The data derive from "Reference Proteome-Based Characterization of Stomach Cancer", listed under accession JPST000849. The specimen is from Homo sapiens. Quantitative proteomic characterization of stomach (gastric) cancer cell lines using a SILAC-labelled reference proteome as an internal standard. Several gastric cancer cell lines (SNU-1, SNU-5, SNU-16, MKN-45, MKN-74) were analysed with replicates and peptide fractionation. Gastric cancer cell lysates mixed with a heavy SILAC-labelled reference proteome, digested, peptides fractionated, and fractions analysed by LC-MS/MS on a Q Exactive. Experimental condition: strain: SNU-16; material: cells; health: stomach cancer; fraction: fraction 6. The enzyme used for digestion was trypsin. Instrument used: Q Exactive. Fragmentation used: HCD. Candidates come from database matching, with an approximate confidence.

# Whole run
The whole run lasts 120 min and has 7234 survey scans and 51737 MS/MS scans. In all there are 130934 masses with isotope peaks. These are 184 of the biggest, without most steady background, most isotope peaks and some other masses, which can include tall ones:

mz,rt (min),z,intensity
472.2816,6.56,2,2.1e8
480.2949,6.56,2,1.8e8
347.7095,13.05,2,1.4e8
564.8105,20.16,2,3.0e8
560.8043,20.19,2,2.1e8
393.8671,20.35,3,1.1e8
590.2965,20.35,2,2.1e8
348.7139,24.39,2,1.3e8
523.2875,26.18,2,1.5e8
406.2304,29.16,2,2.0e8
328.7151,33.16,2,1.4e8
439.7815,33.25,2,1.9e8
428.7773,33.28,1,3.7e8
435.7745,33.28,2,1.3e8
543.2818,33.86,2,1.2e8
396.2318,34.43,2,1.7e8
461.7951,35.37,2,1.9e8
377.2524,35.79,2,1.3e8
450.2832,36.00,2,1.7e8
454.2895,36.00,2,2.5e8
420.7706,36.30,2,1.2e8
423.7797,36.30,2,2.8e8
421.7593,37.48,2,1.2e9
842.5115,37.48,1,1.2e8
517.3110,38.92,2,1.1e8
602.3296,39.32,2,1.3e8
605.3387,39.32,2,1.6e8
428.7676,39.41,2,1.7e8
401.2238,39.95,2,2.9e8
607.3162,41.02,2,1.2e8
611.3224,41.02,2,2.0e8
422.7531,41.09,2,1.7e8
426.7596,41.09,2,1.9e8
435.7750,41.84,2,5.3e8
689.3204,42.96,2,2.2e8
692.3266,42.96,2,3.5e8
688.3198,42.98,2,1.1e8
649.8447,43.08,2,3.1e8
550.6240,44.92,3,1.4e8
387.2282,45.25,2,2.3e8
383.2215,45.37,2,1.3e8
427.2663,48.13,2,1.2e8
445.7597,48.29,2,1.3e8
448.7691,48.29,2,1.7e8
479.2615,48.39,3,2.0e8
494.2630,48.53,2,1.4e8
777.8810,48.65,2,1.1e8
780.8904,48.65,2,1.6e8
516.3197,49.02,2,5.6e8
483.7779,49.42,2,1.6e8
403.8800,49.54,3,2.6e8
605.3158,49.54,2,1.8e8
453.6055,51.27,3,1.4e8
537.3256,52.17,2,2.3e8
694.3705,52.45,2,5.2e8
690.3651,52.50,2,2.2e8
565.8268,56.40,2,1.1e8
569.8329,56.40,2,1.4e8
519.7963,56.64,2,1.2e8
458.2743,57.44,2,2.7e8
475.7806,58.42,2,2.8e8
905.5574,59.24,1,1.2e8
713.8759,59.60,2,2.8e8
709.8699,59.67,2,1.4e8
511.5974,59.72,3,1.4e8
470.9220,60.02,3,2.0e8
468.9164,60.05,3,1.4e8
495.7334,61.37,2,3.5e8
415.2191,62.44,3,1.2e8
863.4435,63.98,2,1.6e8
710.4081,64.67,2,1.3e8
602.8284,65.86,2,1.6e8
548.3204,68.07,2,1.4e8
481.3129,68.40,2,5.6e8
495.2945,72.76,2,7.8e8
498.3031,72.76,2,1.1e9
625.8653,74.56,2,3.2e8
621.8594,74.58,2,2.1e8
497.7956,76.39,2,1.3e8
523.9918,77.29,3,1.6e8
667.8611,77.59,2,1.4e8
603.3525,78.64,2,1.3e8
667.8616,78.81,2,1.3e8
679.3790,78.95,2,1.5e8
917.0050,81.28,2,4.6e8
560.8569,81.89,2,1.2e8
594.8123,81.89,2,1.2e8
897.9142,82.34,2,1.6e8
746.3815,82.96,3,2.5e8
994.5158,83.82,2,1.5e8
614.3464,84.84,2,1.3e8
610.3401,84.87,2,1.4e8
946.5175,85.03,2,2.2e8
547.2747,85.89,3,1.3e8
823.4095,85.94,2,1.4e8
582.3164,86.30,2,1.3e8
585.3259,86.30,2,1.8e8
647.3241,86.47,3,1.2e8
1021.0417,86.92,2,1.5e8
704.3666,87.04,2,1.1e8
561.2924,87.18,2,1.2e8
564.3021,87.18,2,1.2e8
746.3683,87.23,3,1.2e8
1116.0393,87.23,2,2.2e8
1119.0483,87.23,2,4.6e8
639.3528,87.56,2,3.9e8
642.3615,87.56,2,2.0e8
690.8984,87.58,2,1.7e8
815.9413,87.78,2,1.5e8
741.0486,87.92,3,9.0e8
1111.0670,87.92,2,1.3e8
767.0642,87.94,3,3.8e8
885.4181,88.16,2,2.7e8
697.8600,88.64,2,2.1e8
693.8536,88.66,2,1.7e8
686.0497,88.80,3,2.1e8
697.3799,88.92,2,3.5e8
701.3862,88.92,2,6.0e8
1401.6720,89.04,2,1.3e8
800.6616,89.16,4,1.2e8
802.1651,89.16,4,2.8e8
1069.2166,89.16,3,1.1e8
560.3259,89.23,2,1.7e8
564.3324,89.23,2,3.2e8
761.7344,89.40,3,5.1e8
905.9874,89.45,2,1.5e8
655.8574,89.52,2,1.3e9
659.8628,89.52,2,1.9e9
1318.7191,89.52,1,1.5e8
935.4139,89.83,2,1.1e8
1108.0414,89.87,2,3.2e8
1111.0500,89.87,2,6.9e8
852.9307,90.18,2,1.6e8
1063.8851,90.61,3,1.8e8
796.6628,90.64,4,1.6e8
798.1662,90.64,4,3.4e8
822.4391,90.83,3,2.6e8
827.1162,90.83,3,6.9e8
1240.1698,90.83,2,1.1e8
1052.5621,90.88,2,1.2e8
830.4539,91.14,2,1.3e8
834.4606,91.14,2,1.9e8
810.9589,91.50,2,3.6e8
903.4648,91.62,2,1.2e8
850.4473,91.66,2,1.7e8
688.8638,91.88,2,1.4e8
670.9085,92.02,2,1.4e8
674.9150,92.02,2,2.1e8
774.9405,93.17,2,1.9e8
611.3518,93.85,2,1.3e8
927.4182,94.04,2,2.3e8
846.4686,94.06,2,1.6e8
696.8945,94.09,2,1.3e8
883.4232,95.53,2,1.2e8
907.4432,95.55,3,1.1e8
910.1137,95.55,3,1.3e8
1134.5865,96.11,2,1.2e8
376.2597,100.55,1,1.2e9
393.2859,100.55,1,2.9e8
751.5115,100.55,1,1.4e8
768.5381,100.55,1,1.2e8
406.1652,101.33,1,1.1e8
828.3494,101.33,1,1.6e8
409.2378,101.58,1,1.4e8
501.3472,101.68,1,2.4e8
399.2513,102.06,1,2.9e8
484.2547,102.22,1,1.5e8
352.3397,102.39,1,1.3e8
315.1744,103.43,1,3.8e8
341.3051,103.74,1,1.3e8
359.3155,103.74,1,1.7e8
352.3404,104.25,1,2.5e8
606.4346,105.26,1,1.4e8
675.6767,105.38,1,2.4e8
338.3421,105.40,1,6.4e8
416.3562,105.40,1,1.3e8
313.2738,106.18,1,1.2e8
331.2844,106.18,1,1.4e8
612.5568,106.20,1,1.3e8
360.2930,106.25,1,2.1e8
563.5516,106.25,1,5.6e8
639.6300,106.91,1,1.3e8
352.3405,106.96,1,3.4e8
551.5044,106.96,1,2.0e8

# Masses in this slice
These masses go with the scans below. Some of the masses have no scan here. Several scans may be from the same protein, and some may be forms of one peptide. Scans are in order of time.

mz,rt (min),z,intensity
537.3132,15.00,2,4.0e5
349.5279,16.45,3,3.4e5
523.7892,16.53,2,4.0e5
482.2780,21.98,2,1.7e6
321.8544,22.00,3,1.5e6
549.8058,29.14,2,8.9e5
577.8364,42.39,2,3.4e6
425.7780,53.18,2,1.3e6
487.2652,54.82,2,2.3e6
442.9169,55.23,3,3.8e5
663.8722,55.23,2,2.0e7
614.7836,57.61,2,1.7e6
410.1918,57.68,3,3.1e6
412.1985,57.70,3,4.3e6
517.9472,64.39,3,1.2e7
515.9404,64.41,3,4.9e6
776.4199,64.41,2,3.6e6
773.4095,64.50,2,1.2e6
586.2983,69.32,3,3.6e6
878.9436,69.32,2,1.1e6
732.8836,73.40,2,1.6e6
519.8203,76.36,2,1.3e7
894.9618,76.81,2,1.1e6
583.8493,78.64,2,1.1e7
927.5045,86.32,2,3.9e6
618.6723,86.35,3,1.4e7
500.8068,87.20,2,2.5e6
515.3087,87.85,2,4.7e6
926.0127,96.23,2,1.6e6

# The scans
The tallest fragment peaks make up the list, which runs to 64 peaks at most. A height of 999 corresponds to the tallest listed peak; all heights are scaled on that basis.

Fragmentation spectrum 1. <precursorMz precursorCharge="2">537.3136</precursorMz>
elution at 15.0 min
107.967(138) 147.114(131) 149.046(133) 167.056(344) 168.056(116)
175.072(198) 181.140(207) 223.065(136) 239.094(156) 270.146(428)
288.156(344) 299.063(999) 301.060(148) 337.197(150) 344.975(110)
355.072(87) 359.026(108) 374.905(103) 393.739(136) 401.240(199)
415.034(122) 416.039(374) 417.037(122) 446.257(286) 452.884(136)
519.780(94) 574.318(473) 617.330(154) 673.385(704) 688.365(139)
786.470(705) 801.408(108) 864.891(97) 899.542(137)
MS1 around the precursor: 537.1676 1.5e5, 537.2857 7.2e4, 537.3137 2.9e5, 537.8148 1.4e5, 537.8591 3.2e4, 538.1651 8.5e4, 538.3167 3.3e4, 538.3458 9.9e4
Fragment matches: y1 181.140 | y3 446.257 | y4 574.318 | y5 673.385 | y5++ 337.197 | y6 786.470 | y6++ 393.739 | b2 175.072 | b3 288.156 | b4 401.240 | b3-H2O 270.146
Leading candidate: SSILVQHQR(+6.02) (0.99)

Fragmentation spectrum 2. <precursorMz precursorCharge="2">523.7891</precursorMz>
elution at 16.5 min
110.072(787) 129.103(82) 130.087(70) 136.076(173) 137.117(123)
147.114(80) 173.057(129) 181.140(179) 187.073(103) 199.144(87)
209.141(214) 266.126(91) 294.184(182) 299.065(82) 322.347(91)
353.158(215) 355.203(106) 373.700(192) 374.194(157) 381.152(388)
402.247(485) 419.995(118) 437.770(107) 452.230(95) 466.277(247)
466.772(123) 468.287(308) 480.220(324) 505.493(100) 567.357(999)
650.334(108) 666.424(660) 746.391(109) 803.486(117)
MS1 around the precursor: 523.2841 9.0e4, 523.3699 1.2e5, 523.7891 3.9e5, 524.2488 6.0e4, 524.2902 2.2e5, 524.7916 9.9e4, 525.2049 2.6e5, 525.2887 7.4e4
Fragment matches: y1 181.140 | y3 355.203 | y4 468.287 | y5 567.357 | y6 666.424 | y7 803.486 | y7++ 402.247 | y8++ 437.770 | y9++ 466.277 | b2 173.057 | b4 381.152 | b5 480.220 | a4 353.158 | internal-VV 199.144 | internal-GAH 266.126 | imm H 110.072
Leading candidate: DGAHVVISSR(+6.02) (0.99)

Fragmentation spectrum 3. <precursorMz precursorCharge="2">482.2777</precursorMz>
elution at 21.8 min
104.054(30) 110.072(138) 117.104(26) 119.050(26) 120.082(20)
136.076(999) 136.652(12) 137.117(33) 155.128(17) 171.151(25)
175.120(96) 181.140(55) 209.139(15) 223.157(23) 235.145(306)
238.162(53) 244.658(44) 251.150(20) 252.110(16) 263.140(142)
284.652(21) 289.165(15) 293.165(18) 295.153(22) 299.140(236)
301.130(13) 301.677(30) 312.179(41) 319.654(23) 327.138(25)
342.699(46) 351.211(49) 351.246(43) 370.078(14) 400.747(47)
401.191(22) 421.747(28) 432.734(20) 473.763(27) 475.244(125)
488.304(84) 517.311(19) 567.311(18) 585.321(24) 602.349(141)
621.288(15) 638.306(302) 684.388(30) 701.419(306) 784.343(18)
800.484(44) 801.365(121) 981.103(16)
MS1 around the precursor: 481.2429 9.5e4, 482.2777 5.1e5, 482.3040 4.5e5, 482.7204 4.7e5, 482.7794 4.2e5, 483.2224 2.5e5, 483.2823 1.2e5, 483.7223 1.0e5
Fragment matches: y1 181.140 | y2 238.162 | y3 351.246 | y4 488.304 | y4++ 244.658 | y5 602.349 | y5++ 301.677 | y6 701.419 | y6++ 351.211 | y7 800.484 | y7++ 400.747 | b2 263.140 | y5-NH3 585.321 | y5-NH3++ 293.165 | y6-NH3 684.388 | y6-NH3++ 342.699 | a2 235.145 | parent-NH3++ 473.763 | internal-HL-CO 223.157 | internal-HL 251.150 | internal-NH 252.110 | imm H 110.072 | imm Y 136.076
Leading candidate: YVVNHLGR(+6.02) (0.99)

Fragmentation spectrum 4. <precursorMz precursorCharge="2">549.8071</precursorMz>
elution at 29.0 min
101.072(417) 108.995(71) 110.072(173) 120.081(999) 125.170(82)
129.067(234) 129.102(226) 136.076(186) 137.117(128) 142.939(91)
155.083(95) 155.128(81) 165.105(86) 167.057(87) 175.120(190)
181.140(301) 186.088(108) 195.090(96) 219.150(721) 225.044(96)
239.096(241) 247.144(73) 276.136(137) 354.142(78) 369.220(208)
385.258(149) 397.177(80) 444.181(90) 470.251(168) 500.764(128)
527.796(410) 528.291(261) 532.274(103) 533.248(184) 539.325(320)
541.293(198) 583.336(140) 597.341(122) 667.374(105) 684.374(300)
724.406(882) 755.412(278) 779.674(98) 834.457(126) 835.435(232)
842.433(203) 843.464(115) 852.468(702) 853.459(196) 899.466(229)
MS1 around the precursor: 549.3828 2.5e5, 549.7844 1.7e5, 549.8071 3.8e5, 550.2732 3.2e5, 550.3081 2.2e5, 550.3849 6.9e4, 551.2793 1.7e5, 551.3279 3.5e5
Fragment matches: y1 181.140 | y3 369.220 | y5 539.325 | y7 724.406 | y8 852.468 | b2 247.144 | y8-H2O 834.457 | y8-NH3 835.435 | a2 219.150 | parent-NH3++ 541.293 | internal-QG 186.088 | internal-FQ 276.136 | imm Q 101.072 | imm F 120.081
Leading candidate: VFQGQGLSTR(+6.02) (0.99)

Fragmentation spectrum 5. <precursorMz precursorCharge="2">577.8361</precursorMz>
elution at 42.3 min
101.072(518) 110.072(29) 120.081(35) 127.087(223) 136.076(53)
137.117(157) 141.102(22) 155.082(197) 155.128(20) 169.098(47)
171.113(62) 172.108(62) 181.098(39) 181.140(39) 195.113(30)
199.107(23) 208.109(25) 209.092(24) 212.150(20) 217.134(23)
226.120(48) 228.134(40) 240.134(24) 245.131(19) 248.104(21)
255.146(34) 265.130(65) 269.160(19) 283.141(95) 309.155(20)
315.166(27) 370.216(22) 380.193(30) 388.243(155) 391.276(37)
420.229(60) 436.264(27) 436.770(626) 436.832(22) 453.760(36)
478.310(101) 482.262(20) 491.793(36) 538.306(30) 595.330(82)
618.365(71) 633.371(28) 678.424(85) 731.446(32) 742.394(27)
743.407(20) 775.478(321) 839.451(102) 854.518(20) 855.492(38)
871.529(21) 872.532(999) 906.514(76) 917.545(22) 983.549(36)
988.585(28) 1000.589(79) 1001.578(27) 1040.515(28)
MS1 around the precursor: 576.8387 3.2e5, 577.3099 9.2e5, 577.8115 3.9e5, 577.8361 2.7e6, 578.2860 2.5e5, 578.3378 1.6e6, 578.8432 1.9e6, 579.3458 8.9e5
Fragment matches: y1 181.140 | y3 391.276 | y4 478.310 | y6 678.424 | y7 775.478 | y7++ 388.243 | y8 872.532 | y8++ 436.770 | y9 1000.589 | b2 155.082 | b3 283.141 | b4 380.193 | y8-H2O 854.518 | y9-H2O++ 491.793 | b3-H2O 265.130 | a2 127.087 | a3 255.146 | internal-PT-CO 171.113 | internal-PT-H2O 181.098 | internal-PP 195.113 | internal-PT 199.107 | internal-PQ 226.120 | internal-PPTVS 482.262 | imm Q 101.072
Leading candidate: GPQPPTVSPIR(+6.02) (0.99)

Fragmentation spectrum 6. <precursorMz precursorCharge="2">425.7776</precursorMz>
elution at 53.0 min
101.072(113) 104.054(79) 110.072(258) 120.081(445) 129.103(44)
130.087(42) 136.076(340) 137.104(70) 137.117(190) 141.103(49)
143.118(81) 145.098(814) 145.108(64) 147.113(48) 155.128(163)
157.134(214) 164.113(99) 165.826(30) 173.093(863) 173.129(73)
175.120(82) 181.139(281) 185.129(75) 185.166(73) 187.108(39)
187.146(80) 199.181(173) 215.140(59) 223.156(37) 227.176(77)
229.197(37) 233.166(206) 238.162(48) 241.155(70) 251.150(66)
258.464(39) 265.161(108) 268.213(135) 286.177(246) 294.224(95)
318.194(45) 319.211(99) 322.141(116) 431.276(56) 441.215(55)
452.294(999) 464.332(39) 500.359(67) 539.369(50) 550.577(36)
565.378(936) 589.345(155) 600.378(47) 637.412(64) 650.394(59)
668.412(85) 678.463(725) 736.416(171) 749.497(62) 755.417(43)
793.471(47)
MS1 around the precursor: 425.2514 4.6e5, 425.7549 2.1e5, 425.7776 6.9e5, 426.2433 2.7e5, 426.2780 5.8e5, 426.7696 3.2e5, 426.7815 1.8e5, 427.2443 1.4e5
Fragment matches: y1 181.139 | y4 452.294 | y5 565.378 | y6 678.463 | y7 749.497 | b2 173.093 | b3 286.177 | y1-NH3 164.113 | y2-NH3 265.161 | a2 145.098 | internal-AL-CO 157.134 | internal-AL 185.129 | internal-LT-CO 187.146 | internal-LL-CO 199.181 | internal-LT 215.140 | internal-LL 227.176
Leading candidate: TALLGLTR(+6.02) (0.99)

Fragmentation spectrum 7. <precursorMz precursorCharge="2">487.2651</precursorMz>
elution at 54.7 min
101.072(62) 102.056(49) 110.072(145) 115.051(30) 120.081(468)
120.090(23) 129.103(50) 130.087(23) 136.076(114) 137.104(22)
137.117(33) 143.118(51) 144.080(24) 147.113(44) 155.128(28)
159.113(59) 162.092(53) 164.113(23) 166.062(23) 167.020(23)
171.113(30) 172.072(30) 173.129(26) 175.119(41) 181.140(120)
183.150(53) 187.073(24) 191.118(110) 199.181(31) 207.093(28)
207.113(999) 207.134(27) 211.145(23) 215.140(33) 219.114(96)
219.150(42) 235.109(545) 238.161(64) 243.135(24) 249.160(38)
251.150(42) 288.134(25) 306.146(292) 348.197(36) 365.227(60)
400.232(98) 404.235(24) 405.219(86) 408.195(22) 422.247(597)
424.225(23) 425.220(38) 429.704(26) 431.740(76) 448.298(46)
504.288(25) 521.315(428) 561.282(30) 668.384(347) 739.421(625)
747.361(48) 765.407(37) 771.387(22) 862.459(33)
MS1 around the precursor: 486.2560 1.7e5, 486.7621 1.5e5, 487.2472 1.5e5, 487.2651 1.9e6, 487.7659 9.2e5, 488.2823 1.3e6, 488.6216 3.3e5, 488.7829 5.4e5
Fragment matches: y1 181.140 | y3 365.227 | y4 422.247 | y5 521.315 | y6 668.384 | y7 739.421 | b2 235.109 | b3 306.146 | y1-NH3 164.113 | y3-NH3 348.197 | y4-H2O 404.235 | y4-NH3 405.219 | y5-NH3 504.288 | b3-H2O 288.134 | a2 207.113 | internal-FA-CO 191.118 | internal-FA 219.114 | imm F 120.081
Leading candidate: SFAFVGPSR(+6.02) (0.99)

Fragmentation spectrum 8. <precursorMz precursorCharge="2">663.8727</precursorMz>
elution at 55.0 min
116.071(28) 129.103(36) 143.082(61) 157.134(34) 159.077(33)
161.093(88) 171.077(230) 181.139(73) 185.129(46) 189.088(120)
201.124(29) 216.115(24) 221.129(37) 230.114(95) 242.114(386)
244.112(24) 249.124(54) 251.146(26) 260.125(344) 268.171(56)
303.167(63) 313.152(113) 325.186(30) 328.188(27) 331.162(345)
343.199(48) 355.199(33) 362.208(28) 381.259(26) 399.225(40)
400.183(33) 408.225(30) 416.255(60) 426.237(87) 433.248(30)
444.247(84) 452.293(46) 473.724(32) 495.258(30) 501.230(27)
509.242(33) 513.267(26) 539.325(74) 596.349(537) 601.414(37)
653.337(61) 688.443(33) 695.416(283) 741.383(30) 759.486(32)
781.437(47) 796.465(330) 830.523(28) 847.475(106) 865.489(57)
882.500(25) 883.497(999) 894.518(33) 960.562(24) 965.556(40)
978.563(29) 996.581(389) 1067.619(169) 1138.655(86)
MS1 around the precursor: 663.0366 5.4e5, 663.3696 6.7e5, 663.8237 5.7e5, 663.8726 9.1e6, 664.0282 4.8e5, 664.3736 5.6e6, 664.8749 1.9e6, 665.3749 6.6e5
Fragment matches: y1 181.139 | y2 268.171 | y3 381.259 | y4 452.293 | y5 539.325 | y6 596.349 | y7 695.416 | y8 796.465 | y9 883.497 | y10 996.581 | y11 1067.619 | y12 1138.655 | b2 189.088 | b3 260.125 | b4 331.162 | b5 444.247 | y2-NH3 251.146 | y9-H2O 865.489 | y9-H2O++ 433.248 | y10-H2O 978.563 | b2-H2O 171.077 | b3-H2O 242.114 | b4-H2O 313.152 | b5-H2O 426.237 | b6-H2O 513.267 | a2 161.093 | a4 303.167 | a5 416.255 | internal-AA 143.082 | internal-AL-CO 157.134 | internal-SA 159.077 | internal-AL 185.129 | internal-LS 201.124 | internal-SAA 230.114 | internal-SAAL 343.199
Leading candidate: TSAALSTVGSAISR(+6.02) (0.99)

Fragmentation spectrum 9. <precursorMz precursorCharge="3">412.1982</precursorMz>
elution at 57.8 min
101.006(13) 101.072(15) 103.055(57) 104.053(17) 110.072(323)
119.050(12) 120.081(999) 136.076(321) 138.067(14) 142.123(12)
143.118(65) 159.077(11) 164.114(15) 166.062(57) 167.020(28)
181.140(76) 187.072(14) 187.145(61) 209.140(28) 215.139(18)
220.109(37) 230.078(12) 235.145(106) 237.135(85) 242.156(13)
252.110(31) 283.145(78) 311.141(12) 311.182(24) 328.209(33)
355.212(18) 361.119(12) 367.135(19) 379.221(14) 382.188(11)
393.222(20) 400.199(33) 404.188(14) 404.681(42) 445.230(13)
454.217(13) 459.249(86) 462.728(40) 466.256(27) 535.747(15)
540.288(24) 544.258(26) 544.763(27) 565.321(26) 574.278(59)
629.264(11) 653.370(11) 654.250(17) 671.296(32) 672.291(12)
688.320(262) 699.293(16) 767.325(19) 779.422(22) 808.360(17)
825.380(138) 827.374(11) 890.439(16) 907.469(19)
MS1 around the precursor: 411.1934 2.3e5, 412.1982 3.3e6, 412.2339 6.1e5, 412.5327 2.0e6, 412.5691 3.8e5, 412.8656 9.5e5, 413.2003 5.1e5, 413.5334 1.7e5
Fragment matches: y1 181.140 | y2 328.209 | y3 459.249 | y4 574.278 | y5 688.320 | y6 825.380 | y7++ 462.728 | y8++ 544.258 | b2 311.141 | y1-NH3 164.114 | y2-NH3 311.182 | y5-NH3 671.296 | y6-NH3 808.360 | y6-H2O++ 404.188 | y6-NH3++ 404.681 | y7-NH3++ 454.217 | y8-NH3++ 535.747 | a2 283.145 | internal-VH-CO 209.140 | internal-ND 230.078 | internal-VH 237.135 | internal-HN 252.110 | internal-NDM 361.119 | internal-HND 367.135 | internal-YVH 400.199 | imm M 104.053 | imm H 110.072 | imm F 120.081 | imm Y 136.076 | y8++ isotope 544.763
Leading candidate: FYVHNDMFR(+6.02) (0.99)

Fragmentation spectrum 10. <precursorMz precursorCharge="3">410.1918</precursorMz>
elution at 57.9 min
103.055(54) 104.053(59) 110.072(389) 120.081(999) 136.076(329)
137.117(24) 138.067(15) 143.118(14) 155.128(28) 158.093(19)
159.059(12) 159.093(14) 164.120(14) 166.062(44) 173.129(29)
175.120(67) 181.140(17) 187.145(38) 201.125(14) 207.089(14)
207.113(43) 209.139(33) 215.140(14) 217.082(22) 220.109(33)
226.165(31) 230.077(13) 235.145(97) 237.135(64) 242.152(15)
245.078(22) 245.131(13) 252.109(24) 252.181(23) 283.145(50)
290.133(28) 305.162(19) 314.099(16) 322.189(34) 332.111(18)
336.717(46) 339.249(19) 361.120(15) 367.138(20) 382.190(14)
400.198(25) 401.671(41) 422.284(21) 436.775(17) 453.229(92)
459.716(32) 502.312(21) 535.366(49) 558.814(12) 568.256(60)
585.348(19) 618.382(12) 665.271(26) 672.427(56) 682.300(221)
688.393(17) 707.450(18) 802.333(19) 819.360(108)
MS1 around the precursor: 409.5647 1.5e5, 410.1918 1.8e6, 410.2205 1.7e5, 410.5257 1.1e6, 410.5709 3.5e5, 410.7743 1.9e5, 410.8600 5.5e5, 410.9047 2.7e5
Against scan 9, the neutral mass is about 6.02 Da lighter. Moved by the same mass: that scan's y1 to 175.120, y2 to 322.189, y3 to 453.229, y4 to 568.256, y5 to 682.300.
Fragment matches: y1 175.120 | y2 322.189 | y3 453.229 | y4 568.256 | y5 682.300 | y6 819.360 | y7++ 459.716 | y1-NH3 158.093 | y2-NH3 305.162 | y5-NH3 665.271 | y6-NH3 802.333 | y6-NH3++ 401.671 | a2 283.145 | internal-VH-CO 209.139 | internal-ND 230.077 | internal-VH 237.135 | internal-HN 252.109 | internal-NDM 361.120 | internal-HND 367.138 | internal-YVH 400.198 | imm M 104.053 | imm H 110.072 | imm F 120.081 | imm Y 136.076
Leading candidate: FYVHNDMFR (0.99)

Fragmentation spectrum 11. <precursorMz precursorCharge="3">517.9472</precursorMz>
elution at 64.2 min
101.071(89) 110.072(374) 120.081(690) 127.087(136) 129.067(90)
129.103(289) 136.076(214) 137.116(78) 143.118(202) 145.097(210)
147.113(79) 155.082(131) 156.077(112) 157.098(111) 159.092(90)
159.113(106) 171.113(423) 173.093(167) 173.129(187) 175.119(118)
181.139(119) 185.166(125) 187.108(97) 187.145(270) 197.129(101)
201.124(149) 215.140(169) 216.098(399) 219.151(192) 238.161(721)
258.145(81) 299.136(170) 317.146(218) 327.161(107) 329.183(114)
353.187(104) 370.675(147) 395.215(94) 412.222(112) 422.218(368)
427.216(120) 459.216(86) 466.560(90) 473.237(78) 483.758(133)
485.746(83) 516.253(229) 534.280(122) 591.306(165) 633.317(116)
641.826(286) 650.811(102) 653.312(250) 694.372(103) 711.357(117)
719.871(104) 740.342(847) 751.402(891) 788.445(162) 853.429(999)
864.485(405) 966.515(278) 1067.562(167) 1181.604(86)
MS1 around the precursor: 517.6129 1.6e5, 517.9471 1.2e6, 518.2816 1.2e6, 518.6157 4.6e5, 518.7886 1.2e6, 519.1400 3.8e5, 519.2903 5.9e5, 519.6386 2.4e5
Fragment matches: y1 181.139 | y2 238.161 | y3 353.187 | y4 516.253 | y5 653.312 | y5++ 327.161 | y6 740.342 | y6++ 370.675 | y7 853.429 | y7++ 427.216 | y8 966.515 | y8++ 483.758 | y9 1067.562 | y9++ 534.280 | y10 1181.604 | y10++ 591.306 | y11++ 641.826 | y13++ 719.871 | b2 171.113 | y11-NH3++ 633.317 | y13-NH3++ 711.357 | a2 143.118 | internal-GV-CO 129.103 | internal-GV 157.098 | internal-VT-CO 173.129 | internal-TI-CO 187.145 | internal-TI-H2O 197.129 | internal-VT 201.124 | internal-TI 215.140 | internal-TN 216.098 | internal-GVT 258.145 | internal-TNT-H2O 299.136 | internal-TNT 317.146 | internal-NTI 329.183 | imm H 110.072 | imm Y 136.076
Leading candidate: LGVTNTIISHYDGR(+6.02) (0.99)

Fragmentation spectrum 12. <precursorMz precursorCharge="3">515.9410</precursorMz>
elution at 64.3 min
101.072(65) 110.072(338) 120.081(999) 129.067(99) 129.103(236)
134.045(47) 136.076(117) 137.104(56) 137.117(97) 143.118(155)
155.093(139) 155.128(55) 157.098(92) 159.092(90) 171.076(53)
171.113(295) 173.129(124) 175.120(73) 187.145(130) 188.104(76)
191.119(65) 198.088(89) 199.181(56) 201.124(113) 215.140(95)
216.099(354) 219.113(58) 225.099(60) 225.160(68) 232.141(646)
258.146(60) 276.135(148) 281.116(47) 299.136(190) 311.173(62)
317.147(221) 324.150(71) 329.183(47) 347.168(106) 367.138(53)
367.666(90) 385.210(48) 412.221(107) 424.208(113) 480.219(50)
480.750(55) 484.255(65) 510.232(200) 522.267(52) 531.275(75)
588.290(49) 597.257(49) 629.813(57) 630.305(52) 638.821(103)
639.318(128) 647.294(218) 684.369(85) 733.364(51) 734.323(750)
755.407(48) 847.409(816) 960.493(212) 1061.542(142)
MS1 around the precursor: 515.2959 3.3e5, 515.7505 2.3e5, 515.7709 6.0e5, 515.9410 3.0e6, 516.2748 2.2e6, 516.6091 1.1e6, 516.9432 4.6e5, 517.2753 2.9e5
Compared with scan 11, this peptide measures about 6.02 Da lighter. Shared peaks include scan 11's b2. Shifted by that mass: that scan's y1 to 175.120, y2 to 232.141, y3 to 347.168, y4 to 510.232, y5 to 647.294.
Fragment matches: y1 175.120 | y2 232.141 | y3 347.168 | y4 510.232 | y5 647.294 | y5++ 324.150 | y6 734.323 | y6++ 367.666 | y7 847.409 | y7++ 424.208 | y8 960.493 | y8++ 480.750 | y9 1061.542 | y9++ 531.275 | y10++ 588.290 | y11++ 638.821 | b2 171.113 | y9-H2O++ 522.267 | y11-H2O++ 629.813 | y11-NH3++ 630.305 | a2 143.118 | internal-GV-CO 129.103 | internal-GV 157.098 | internal-VT-CO 173.129 | internal-TI-CO 187.145 | internal-TN-CO 188.104 | internal-TN-H2O 198.088 | internal-VT 201.124 | internal-TI 215.140 | internal-TN 216.099 | internal-SH 225.099 | internal-GVT 258.146 | internal-TNT-H2O 299.136 | internal-NTI-H2O 311.173 | internal-TNT 317.147 | internal-NTI 329.183 | imm H 110.072 | imm Y 136.076 | y11++ isotope 639.318
Leading candidate: LGVTNTIISHYDGR (0.99)

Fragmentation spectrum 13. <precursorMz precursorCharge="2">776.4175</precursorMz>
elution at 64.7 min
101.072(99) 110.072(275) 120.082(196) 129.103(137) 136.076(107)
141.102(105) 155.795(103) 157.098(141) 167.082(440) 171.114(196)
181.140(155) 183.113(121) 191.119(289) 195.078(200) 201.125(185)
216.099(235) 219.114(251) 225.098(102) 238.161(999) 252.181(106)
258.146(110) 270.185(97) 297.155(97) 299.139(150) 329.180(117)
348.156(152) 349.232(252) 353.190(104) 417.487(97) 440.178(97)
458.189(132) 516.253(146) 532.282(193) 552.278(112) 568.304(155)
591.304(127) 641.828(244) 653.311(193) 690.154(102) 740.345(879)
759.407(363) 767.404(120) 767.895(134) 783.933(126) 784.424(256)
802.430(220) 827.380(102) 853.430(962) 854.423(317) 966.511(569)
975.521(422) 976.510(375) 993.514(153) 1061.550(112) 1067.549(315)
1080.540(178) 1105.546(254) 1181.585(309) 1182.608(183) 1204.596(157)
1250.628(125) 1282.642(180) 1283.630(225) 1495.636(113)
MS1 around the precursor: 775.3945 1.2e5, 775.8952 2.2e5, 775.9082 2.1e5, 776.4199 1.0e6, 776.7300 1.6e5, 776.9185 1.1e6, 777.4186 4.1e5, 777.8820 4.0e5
Same neutral mass as scan 11, in a different charge state and at about the same time. Shared peaks include that scan's y5, y6, y7, y8, y9, y10, y10++ and y11++.
Fragment matches: y1 181.140 | y2 238.161 | y3 353.190 | y4 516.253 | y5 653.311 | y6 740.345 | y7 853.430 | y8 966.511 | y9 1067.549 | y10 1181.585 | y10++ 591.304 | y11 1282.642 | y11++ 641.828 | b2 171.114 | b3 270.185 | b6-H2O 568.304 | b11-NH3 1182.608 | parent-H2O++ 767.404 | parent-NH3++ 767.895 | internal-GV-CO 129.103 | internal-GV 157.098 | internal-VT-H2O 183.113 | internal-VT 201.125 | internal-TN 216.099 | internal-SH 225.098 | internal-GVT 258.146 | internal-NTI 329.180 | imm H 110.072 | imm Y 136.076
Leading candidate: LGVTNTIISHYDGR(+6.02) (0.99)

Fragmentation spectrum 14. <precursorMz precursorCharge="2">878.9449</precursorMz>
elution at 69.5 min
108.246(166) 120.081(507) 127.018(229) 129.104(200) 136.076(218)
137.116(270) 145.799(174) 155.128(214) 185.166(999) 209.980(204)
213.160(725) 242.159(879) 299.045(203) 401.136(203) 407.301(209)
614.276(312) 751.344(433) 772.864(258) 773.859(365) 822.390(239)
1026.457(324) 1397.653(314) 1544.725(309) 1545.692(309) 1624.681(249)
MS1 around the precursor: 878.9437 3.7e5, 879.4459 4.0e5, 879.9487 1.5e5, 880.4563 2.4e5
Fragment matches: y1 155.128 | y2 242.159 | y5 614.276 | y6 751.344 | y8 1026.457 | y12 1397.653 | y13 1544.725 | y13++ 772.864 | y14++ 822.390 | b2 213.160 | y1-H2O 137.116 | a2 185.166 | imm F 120.081
Leading candidate: IVFSGNLFQHQEDSK(+8.01) (0.99)

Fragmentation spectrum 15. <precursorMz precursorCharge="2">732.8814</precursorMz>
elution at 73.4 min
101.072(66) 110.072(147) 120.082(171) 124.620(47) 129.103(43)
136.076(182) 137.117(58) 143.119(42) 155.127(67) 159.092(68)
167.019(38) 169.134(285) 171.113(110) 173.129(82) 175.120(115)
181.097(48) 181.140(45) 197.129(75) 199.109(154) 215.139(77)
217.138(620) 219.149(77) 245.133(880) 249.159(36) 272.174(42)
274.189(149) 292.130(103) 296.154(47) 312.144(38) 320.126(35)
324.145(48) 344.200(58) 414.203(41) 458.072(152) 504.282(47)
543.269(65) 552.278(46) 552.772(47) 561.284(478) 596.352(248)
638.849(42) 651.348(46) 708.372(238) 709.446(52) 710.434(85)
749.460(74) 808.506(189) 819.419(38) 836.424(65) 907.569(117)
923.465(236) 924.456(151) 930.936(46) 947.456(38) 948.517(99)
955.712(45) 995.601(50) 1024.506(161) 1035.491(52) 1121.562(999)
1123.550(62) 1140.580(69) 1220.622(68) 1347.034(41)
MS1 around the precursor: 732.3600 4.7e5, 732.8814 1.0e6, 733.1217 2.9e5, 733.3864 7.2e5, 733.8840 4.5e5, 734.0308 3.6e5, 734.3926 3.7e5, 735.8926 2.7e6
Fragment matches: y1 175.120 | y2 274.189 | y4 504.282 | y5 651.348 | y6 708.372 | y7 836.424 | y8 923.465 | y9 1024.506 | y10 1121.562 | y10++ 561.284 | y11 1220.622 | b2 245.133 | b3 344.200 | y10-H2O++ 552.278 | y10-NH3++ 552.772 | a2 217.138 | internal-VP-CO 169.134 | internal-PT-CO 171.113 | internal-PT-H2O 181.097 | internal-VP 197.129 | internal-PT 199.109 | imm Q 101.072 | imm F 120.082
Leading candidate: LMVPTSQGFTEVR (0.99)

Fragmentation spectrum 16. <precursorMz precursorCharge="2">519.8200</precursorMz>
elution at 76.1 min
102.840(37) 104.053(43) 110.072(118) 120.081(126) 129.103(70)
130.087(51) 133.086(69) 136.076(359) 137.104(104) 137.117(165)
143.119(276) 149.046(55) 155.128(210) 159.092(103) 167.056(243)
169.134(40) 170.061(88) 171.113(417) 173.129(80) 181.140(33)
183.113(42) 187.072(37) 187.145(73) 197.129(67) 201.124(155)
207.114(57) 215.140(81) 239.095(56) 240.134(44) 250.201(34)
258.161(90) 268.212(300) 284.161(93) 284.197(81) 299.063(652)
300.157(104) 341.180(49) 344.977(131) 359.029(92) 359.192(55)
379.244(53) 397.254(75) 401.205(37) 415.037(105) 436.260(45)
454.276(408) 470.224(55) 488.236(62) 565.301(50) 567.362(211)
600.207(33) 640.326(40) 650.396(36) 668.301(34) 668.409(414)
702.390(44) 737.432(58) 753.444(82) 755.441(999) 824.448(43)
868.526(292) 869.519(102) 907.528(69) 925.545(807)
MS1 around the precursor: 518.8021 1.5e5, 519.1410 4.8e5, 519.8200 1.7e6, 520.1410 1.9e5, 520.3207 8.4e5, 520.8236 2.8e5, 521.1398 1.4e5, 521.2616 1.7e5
Fragment matches: y1 155.128 | y2 268.212 | y3 397.254 | y4 454.276 | y5 567.362 | y6 668.409 | y7 755.441 | y8 868.526 | y9 925.545 | b2 171.113 | b3 284.197 | y1-H2O 137.117 | y2-H2O 250.201 | y3-H2O 379.244 | y6-H2O 650.396 | y7-H2O 737.432 | y9-H2O 907.528 | a2 143.119 | internal-LS-CO 173.129 | internal-LS-H2O 183.113 | internal-GE 187.072 | internal-TL-CO 187.145 | internal-TL-H2O 197.129 | internal-LS 201.124 | internal-TL 215.140 | internal-LGE 300.157 | internal-GLST 359.192 | internal-TLGE 401.205
Leading candidate: LGLSTLGELK(+8.01) (0.99)

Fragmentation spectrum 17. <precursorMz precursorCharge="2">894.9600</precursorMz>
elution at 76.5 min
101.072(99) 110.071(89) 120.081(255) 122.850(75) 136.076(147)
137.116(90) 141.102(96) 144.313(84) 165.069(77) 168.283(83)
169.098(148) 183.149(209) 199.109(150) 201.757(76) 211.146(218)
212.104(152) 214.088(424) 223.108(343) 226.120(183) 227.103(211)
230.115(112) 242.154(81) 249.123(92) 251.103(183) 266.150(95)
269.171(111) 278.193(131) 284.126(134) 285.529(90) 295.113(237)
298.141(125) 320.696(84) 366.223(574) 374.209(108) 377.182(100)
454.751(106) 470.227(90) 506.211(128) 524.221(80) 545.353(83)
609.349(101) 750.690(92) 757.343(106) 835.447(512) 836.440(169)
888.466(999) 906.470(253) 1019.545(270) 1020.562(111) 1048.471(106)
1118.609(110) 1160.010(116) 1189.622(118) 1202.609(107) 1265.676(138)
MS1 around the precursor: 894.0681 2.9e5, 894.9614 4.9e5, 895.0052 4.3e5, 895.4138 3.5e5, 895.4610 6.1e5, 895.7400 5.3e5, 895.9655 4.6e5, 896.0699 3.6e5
Fragment matches: y2 269.171 | y3 366.223 | y6 609.349 | y8 835.447 | y9 906.470 | y10 1019.545 | y11 1118.609 | y12 1265.676 | b2 295.113 | b4 524.221 | y1-H2O 137.116 | y9-H2O 888.466 | b4-H2O 506.211 | internal-AP-CO 141.102 | internal-AP 169.098 | internal-PE-CO 199.109 | internal-PN 212.104 | internal-PE 227.103 | internal-QT 230.115 | internal-TF 249.123 | internal-PEG 284.126 | internal-APE 298.141 | internal-QTF 377.182 | internal-PEGSV 470.227 | imm Q 101.072 | imm F 120.081
Leading candidate: FM(+15.99)QTFVLAPEGSVPNK(+8.01) (0.99)

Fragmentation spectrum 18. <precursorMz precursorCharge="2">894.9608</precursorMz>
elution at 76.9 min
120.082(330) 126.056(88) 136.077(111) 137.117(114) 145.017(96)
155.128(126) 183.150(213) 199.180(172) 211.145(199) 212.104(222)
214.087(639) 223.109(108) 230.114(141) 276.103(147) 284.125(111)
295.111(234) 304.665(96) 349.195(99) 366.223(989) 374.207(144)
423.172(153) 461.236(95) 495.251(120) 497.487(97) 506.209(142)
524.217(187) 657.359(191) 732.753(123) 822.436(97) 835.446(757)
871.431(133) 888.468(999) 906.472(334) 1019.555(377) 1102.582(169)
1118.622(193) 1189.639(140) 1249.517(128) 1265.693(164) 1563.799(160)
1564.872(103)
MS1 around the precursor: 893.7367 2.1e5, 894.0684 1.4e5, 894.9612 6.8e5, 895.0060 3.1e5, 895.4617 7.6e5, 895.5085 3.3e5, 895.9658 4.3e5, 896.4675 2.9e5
The same precursor as scan 17 and at about the same time. Recurring here: that scan's b2, b4, y3, y8, y9, y10, y11 and y12.
Fragment matches: y1 155.128 | y3 366.223 | y8 835.446 | y9 906.472 | y10 1019.555 | y11 1118.622 | y12 1265.693 | b2 295.111 | b3 423.172 | b4 524.217 | y1-H2O 137.117 | y3-NH3 349.195 | y9-H2O 888.468 | b4-H2O 506.209 | internal-PN 212.104 | internal-QT 230.114 | internal-M(+15.99)Q 276.103 | internal-PEG 284.125 | imm F 120.082
Leading candidate: FM(+15.99)QTFVLAPEGSVPNK(+8.01) (0.99)

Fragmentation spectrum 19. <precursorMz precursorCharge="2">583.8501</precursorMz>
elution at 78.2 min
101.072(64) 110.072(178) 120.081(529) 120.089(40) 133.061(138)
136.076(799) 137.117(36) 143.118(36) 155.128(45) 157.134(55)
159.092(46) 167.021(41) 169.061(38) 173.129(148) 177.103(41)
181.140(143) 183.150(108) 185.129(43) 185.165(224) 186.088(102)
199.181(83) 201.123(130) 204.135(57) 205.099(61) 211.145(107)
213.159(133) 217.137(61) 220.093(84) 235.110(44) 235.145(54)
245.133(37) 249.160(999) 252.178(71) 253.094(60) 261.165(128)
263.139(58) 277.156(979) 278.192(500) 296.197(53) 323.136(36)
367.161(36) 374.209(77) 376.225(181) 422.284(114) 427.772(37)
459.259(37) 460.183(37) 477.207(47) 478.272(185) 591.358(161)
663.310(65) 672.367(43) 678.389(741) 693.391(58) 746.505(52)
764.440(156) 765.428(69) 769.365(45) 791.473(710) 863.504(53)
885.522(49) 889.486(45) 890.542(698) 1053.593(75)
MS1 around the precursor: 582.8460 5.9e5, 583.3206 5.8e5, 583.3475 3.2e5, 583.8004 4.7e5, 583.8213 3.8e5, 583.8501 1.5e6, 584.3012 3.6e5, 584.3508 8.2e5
Fragment matches: y1 181.140 | y2 278.192 | y4 478.272 | y5 591.358 | y6 678.389 | y7 791.473 | y8 890.542 | b2 277.156 | b3 376.225 | y2-NH3 261.165 | a2 249.160 | internal-LA-CO 157.134 | internal-IS-CO 173.129 | internal-LA 185.129 | internal-VI-CO 185.165 | internal-IS 201.123 | internal-VI 213.159 | internal-YV-CO 235.145 | internal-YV 263.139 | imm Y 136.076
Leading candidate: IYVISLAEPR(+6.02) (0.99)

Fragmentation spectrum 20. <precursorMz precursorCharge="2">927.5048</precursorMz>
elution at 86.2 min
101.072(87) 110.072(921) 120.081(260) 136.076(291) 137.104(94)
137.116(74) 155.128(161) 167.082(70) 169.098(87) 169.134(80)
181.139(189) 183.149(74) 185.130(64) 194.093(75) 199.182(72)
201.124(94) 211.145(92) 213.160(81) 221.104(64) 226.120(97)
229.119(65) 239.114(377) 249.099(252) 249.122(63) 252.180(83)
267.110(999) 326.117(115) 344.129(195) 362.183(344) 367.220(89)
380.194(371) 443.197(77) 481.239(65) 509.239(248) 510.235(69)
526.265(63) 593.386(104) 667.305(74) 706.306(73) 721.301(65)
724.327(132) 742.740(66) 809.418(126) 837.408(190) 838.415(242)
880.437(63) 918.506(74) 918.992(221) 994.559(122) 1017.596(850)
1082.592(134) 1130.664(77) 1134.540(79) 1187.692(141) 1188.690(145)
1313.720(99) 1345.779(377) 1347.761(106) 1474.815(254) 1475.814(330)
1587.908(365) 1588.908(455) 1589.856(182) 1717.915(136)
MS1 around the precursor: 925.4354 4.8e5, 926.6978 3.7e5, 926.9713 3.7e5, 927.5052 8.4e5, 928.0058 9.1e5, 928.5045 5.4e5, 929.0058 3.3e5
Fragment matches: y1 181.139 | y2 367.220 | y4 593.386 | y8 1017.596 | y10 1187.692 | y12 1345.779 | y13 1474.815 | y14 1587.908 | b2 267.110 | b3 380.194 | b4 509.239 | b6 667.305 | b7 724.327 | b8 837.408 | b2-H2O 249.099 | b3-H2O 362.183 | a2 239.114 | a4 481.239 | a8 809.418 | parent-H2O++ 918.506 | parent-NH3++ 918.992 | internal-LP-CO 183.149 | internal-LP 211.145 | internal-PQ 226.120 | imm Q 101.072 | imm H 110.072 | y10 isotope 1188.690 | y13 isotope 1475.814 | y14 isotope 1588.908
Leading candidate: HEIEGTGLPQAQLLWR(+6.02) (0.99)

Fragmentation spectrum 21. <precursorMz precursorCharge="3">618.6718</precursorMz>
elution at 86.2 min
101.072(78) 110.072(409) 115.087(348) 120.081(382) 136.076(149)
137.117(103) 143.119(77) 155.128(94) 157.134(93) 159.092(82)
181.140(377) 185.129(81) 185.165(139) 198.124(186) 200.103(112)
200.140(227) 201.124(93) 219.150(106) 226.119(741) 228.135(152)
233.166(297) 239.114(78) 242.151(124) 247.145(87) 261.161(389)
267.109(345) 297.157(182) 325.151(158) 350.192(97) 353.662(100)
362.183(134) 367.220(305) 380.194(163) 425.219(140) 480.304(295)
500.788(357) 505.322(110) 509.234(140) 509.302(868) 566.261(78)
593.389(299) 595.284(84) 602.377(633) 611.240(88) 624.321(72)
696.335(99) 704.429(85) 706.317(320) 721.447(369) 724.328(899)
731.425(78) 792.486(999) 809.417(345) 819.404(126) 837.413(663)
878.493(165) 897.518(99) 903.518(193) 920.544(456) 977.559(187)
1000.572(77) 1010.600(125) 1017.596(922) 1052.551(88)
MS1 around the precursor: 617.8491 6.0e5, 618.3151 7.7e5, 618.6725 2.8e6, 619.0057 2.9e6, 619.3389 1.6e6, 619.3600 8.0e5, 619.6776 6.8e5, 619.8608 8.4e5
Same neutral mass as scan 20, at another charge and at about the same time. Recurring here: scan 20's b3, b4, b7, b8, y1, y2, y4 and y8.
Fragment matches: y1 181.140 | y2 367.220 | y3 480.304 | y4 593.389 | y5 721.447 | y6 792.486 | y7 920.544 | y8 1017.596 | y8++ 509.302 | b2 267.109 | b3 380.194 | b4 509.234 | b5 566.261 | b7 724.328 | b8 837.413 | y2-NH3 350.192 | y7-NH3 903.518 | y8-NH3 1000.572 | y8-NH3++ 500.788 | b3-H2O 362.183 | b6-H2O++ 325.151 | b7-H2O 706.317 | b7-H2O++ 353.662 | b8-H2O 819.404 | a2 239.114 | a7 696.335 | a8 809.417 | internal-PQ-CO 198.124 | internal-QA 200.103 | internal-PQ 226.119 | internal-QL 242.151 | internal-PQA 297.157 | internal-PQAQ 425.219 | imm Q 101.072 | imm H 110.072 | imm W 159.092
Leading candidate: HEIEGTGLPQAQLLWR(+6.02) (0.99)

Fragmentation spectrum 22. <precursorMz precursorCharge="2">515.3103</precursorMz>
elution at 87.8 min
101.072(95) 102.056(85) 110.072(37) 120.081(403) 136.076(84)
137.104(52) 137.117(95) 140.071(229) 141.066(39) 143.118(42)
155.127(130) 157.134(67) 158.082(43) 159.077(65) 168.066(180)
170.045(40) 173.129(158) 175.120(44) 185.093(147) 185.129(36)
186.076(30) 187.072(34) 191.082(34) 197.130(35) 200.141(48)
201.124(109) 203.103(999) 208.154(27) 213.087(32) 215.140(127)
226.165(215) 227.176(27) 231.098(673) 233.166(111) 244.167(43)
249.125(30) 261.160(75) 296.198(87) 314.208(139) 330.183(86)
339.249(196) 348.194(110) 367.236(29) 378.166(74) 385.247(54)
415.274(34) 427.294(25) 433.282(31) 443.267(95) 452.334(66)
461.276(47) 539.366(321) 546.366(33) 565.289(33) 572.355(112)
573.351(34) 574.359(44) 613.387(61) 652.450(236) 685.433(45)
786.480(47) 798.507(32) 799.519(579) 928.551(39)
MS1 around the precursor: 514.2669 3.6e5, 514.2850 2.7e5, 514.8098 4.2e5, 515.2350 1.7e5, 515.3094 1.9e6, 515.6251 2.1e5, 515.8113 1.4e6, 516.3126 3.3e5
Fragment matches: y1 155.127 | y2 226.165 | y3 339.249 | y4 452.334 | y5 539.366 | y6 652.450 | y7 799.519 | b2 231.098 | b3 378.166 | y1-H2O 137.117 | y2-H2O 208.154 | b2-H2O 213.087 | a2 203.103 | internal-LA-CO 157.134 | internal-LS-CO 173.129 | internal-LA 185.129 | internal-LS 201.124 | internal-LL 227.176 | internal-FL-CO 233.166 | internal-FL 261.160 | internal-LSL-H2O 296.198 | internal-LSL 314.208 | internal-FLS-H2O 330.183 | internal-FLS 348.194 | internal-SLLA 385.247 | internal-LSLL 427.294 | internal-FLSL 461.276 | imm E 102.056 | imm F 120.081
Leading candidate: TEFLSLLAK(+8.01) (0.99)

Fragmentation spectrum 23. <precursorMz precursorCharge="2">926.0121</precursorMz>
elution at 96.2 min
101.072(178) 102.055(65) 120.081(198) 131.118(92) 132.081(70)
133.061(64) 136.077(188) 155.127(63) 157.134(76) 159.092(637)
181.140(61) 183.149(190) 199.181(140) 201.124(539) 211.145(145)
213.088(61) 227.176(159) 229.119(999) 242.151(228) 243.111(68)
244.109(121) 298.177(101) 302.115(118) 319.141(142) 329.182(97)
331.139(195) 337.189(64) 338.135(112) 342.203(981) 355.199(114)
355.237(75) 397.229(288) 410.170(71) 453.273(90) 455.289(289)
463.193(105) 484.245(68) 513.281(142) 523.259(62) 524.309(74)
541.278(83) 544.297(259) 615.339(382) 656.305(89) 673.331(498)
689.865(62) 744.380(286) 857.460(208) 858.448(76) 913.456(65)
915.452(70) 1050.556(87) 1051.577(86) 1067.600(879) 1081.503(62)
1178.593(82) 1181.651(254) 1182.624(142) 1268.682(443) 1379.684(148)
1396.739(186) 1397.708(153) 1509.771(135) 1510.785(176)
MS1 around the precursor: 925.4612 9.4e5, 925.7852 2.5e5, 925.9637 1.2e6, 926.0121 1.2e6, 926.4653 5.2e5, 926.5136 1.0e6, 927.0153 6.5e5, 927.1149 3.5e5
Fragment matches: y1 155.127 | y4 397.229 | y5 544.297 | y6 615.339 | y7 744.380 | y8 857.460 | y10 1067.600 | y11 1181.651 | y12 1268.682 | y13 1396.739 | b2 229.119 | b3 342.203 | b4 455.289 | y13-H2O++ 689.865 | a2 201.124 | internal-PL-CO 183.149 | internal-II-CO 199.181 | internal-PL 211.145 | internal-II 227.176 | internal-LQ 242.151 | internal-GNA 243.111 | internal-FGN 319.141 | internal-LQS 329.182 | internal-ILQ 355.237 | internal-PLLE 453.273 | internal-PLLEA 524.309 | imm Q 101.072 | imm E 102.055 | imm F 120.081
Leading candidate: DIILQSNPLLEAFGNAK(+8.01) (0.99)

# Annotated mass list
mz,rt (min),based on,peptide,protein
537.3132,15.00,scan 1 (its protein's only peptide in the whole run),SSILVQHQR(+6.02),ZNF24 (rests on one peptide)
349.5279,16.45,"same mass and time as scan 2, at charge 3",DGAHVVISSR(+6.02),DHRS2
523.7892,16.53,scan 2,DGAHVVISSR(+6.02),DHRS2
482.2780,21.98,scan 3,YVVNHLGR(+6.02),NDUFA9
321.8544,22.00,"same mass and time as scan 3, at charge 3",YVVNHLGR(+6.02),NDUFA9
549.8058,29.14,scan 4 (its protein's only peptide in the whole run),VFQGQGLSTR(+6.02),ADGRE5 (rests on one peptide)
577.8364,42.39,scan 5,GPQPPTVSPIR(+6.02),NOP2
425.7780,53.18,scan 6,TALLGLTR(+6.02),DHRS2
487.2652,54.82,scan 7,SFAFVGPSR(+6.02),NDUFA9
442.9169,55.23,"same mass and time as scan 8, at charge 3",TSAALSTVGSAISR(+6.02),TPD52L2
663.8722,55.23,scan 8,TSAALSTVGSAISR(+6.02),TPD52L2
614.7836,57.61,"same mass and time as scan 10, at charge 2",FYVHNDMFR,G3BP2
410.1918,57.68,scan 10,FYVHNDMFR,G3BP2
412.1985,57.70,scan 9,FYVHNDMFR(+6.02),G3BP2
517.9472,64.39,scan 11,LGVTNTIISHYDGR(+6.02),NOP2
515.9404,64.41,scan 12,LGVTNTIISHYDGR,NOP2
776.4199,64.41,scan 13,LGVTNTIISHYDGR(+6.02),NOP2
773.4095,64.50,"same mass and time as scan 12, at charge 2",LGVTNTIISHYDGR,NOP2
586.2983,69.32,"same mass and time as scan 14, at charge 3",IVFSGNLFQHQEDSK(+8.01),NIBAN2
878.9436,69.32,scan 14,IVFSGNLFQHQEDSK(+8.01),NIBAN2
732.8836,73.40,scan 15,LMVPTSQGFTEVR,NIBAN2
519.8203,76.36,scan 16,LGLSTLGELK(+8.01),TPD52L2
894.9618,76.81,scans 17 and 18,FM(+15.99)QTFVLAPEGSVPNK(+8.01),G3BP2
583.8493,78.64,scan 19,IYVISLAEPR(+6.02),DARS1
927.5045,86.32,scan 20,HEIEGTGLPQAQLLWR(+6.02),NIBAN2
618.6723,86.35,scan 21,HEIEGTGLPQAQLLWR(+6.02),NIBAN2
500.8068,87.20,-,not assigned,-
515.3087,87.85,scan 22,TEFLSLLAK(+8.01),MYO1E
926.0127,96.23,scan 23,DIILQSNPLLEAFGNAK(+8.01),MYO1E (or a close relative)

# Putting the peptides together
- Scans 2 and 6: 2 peptides of Dehydrogenase/reductase SDR family member 2, mitochondrial (DHRS2, Q13268). These scans cover residues 59-68 and 190-197 of its 280 residues.
- Scans 3 and 7: 2 peptides of NADH dehydrogenase [ubiquinone] 1 alpha subcomplex subunit 9, mitochondrial (NDUFA9, Q16795). These scans cover residues 68-75 and 262-270 of its 377 residues.
- Scans 5, 11, 12 and 13: 2 peptides of 28S rRNA (cytosine(4447)-C(5))-methyltransferase (NOP2, P46087). These scans cover residues 432-445 and 779-789 of its 812 residues.
- Scans 8 and 16: 2 peptides of Tumor protein D54 (TPD52L2, O43399). These scans cover residues 81-90 and 140-153 of its 206 residues.
- Scans 9, 10, 17 and 18: 2 peptides of Ras GTPase-activating protein-binding protein 2 (G3BP2, Q9UN86). These scans cover residues 108-132 of its 482 residues.
- Scans 14, 15, 20 and 21: 3 peptides of Protein Niban 2 (NIBAN2, Q96TA1). These scans cover residues 46-61, 69-83 and 350-362 of its 746 residues.
- Scans 22 and 23: 2 peptides of Unconventional myosin-Ie (MYO1E, Q12965). These scans cover residues 144-160 and 851-859 of its 1108 residues. 1 of the peptides could also come from a close relative.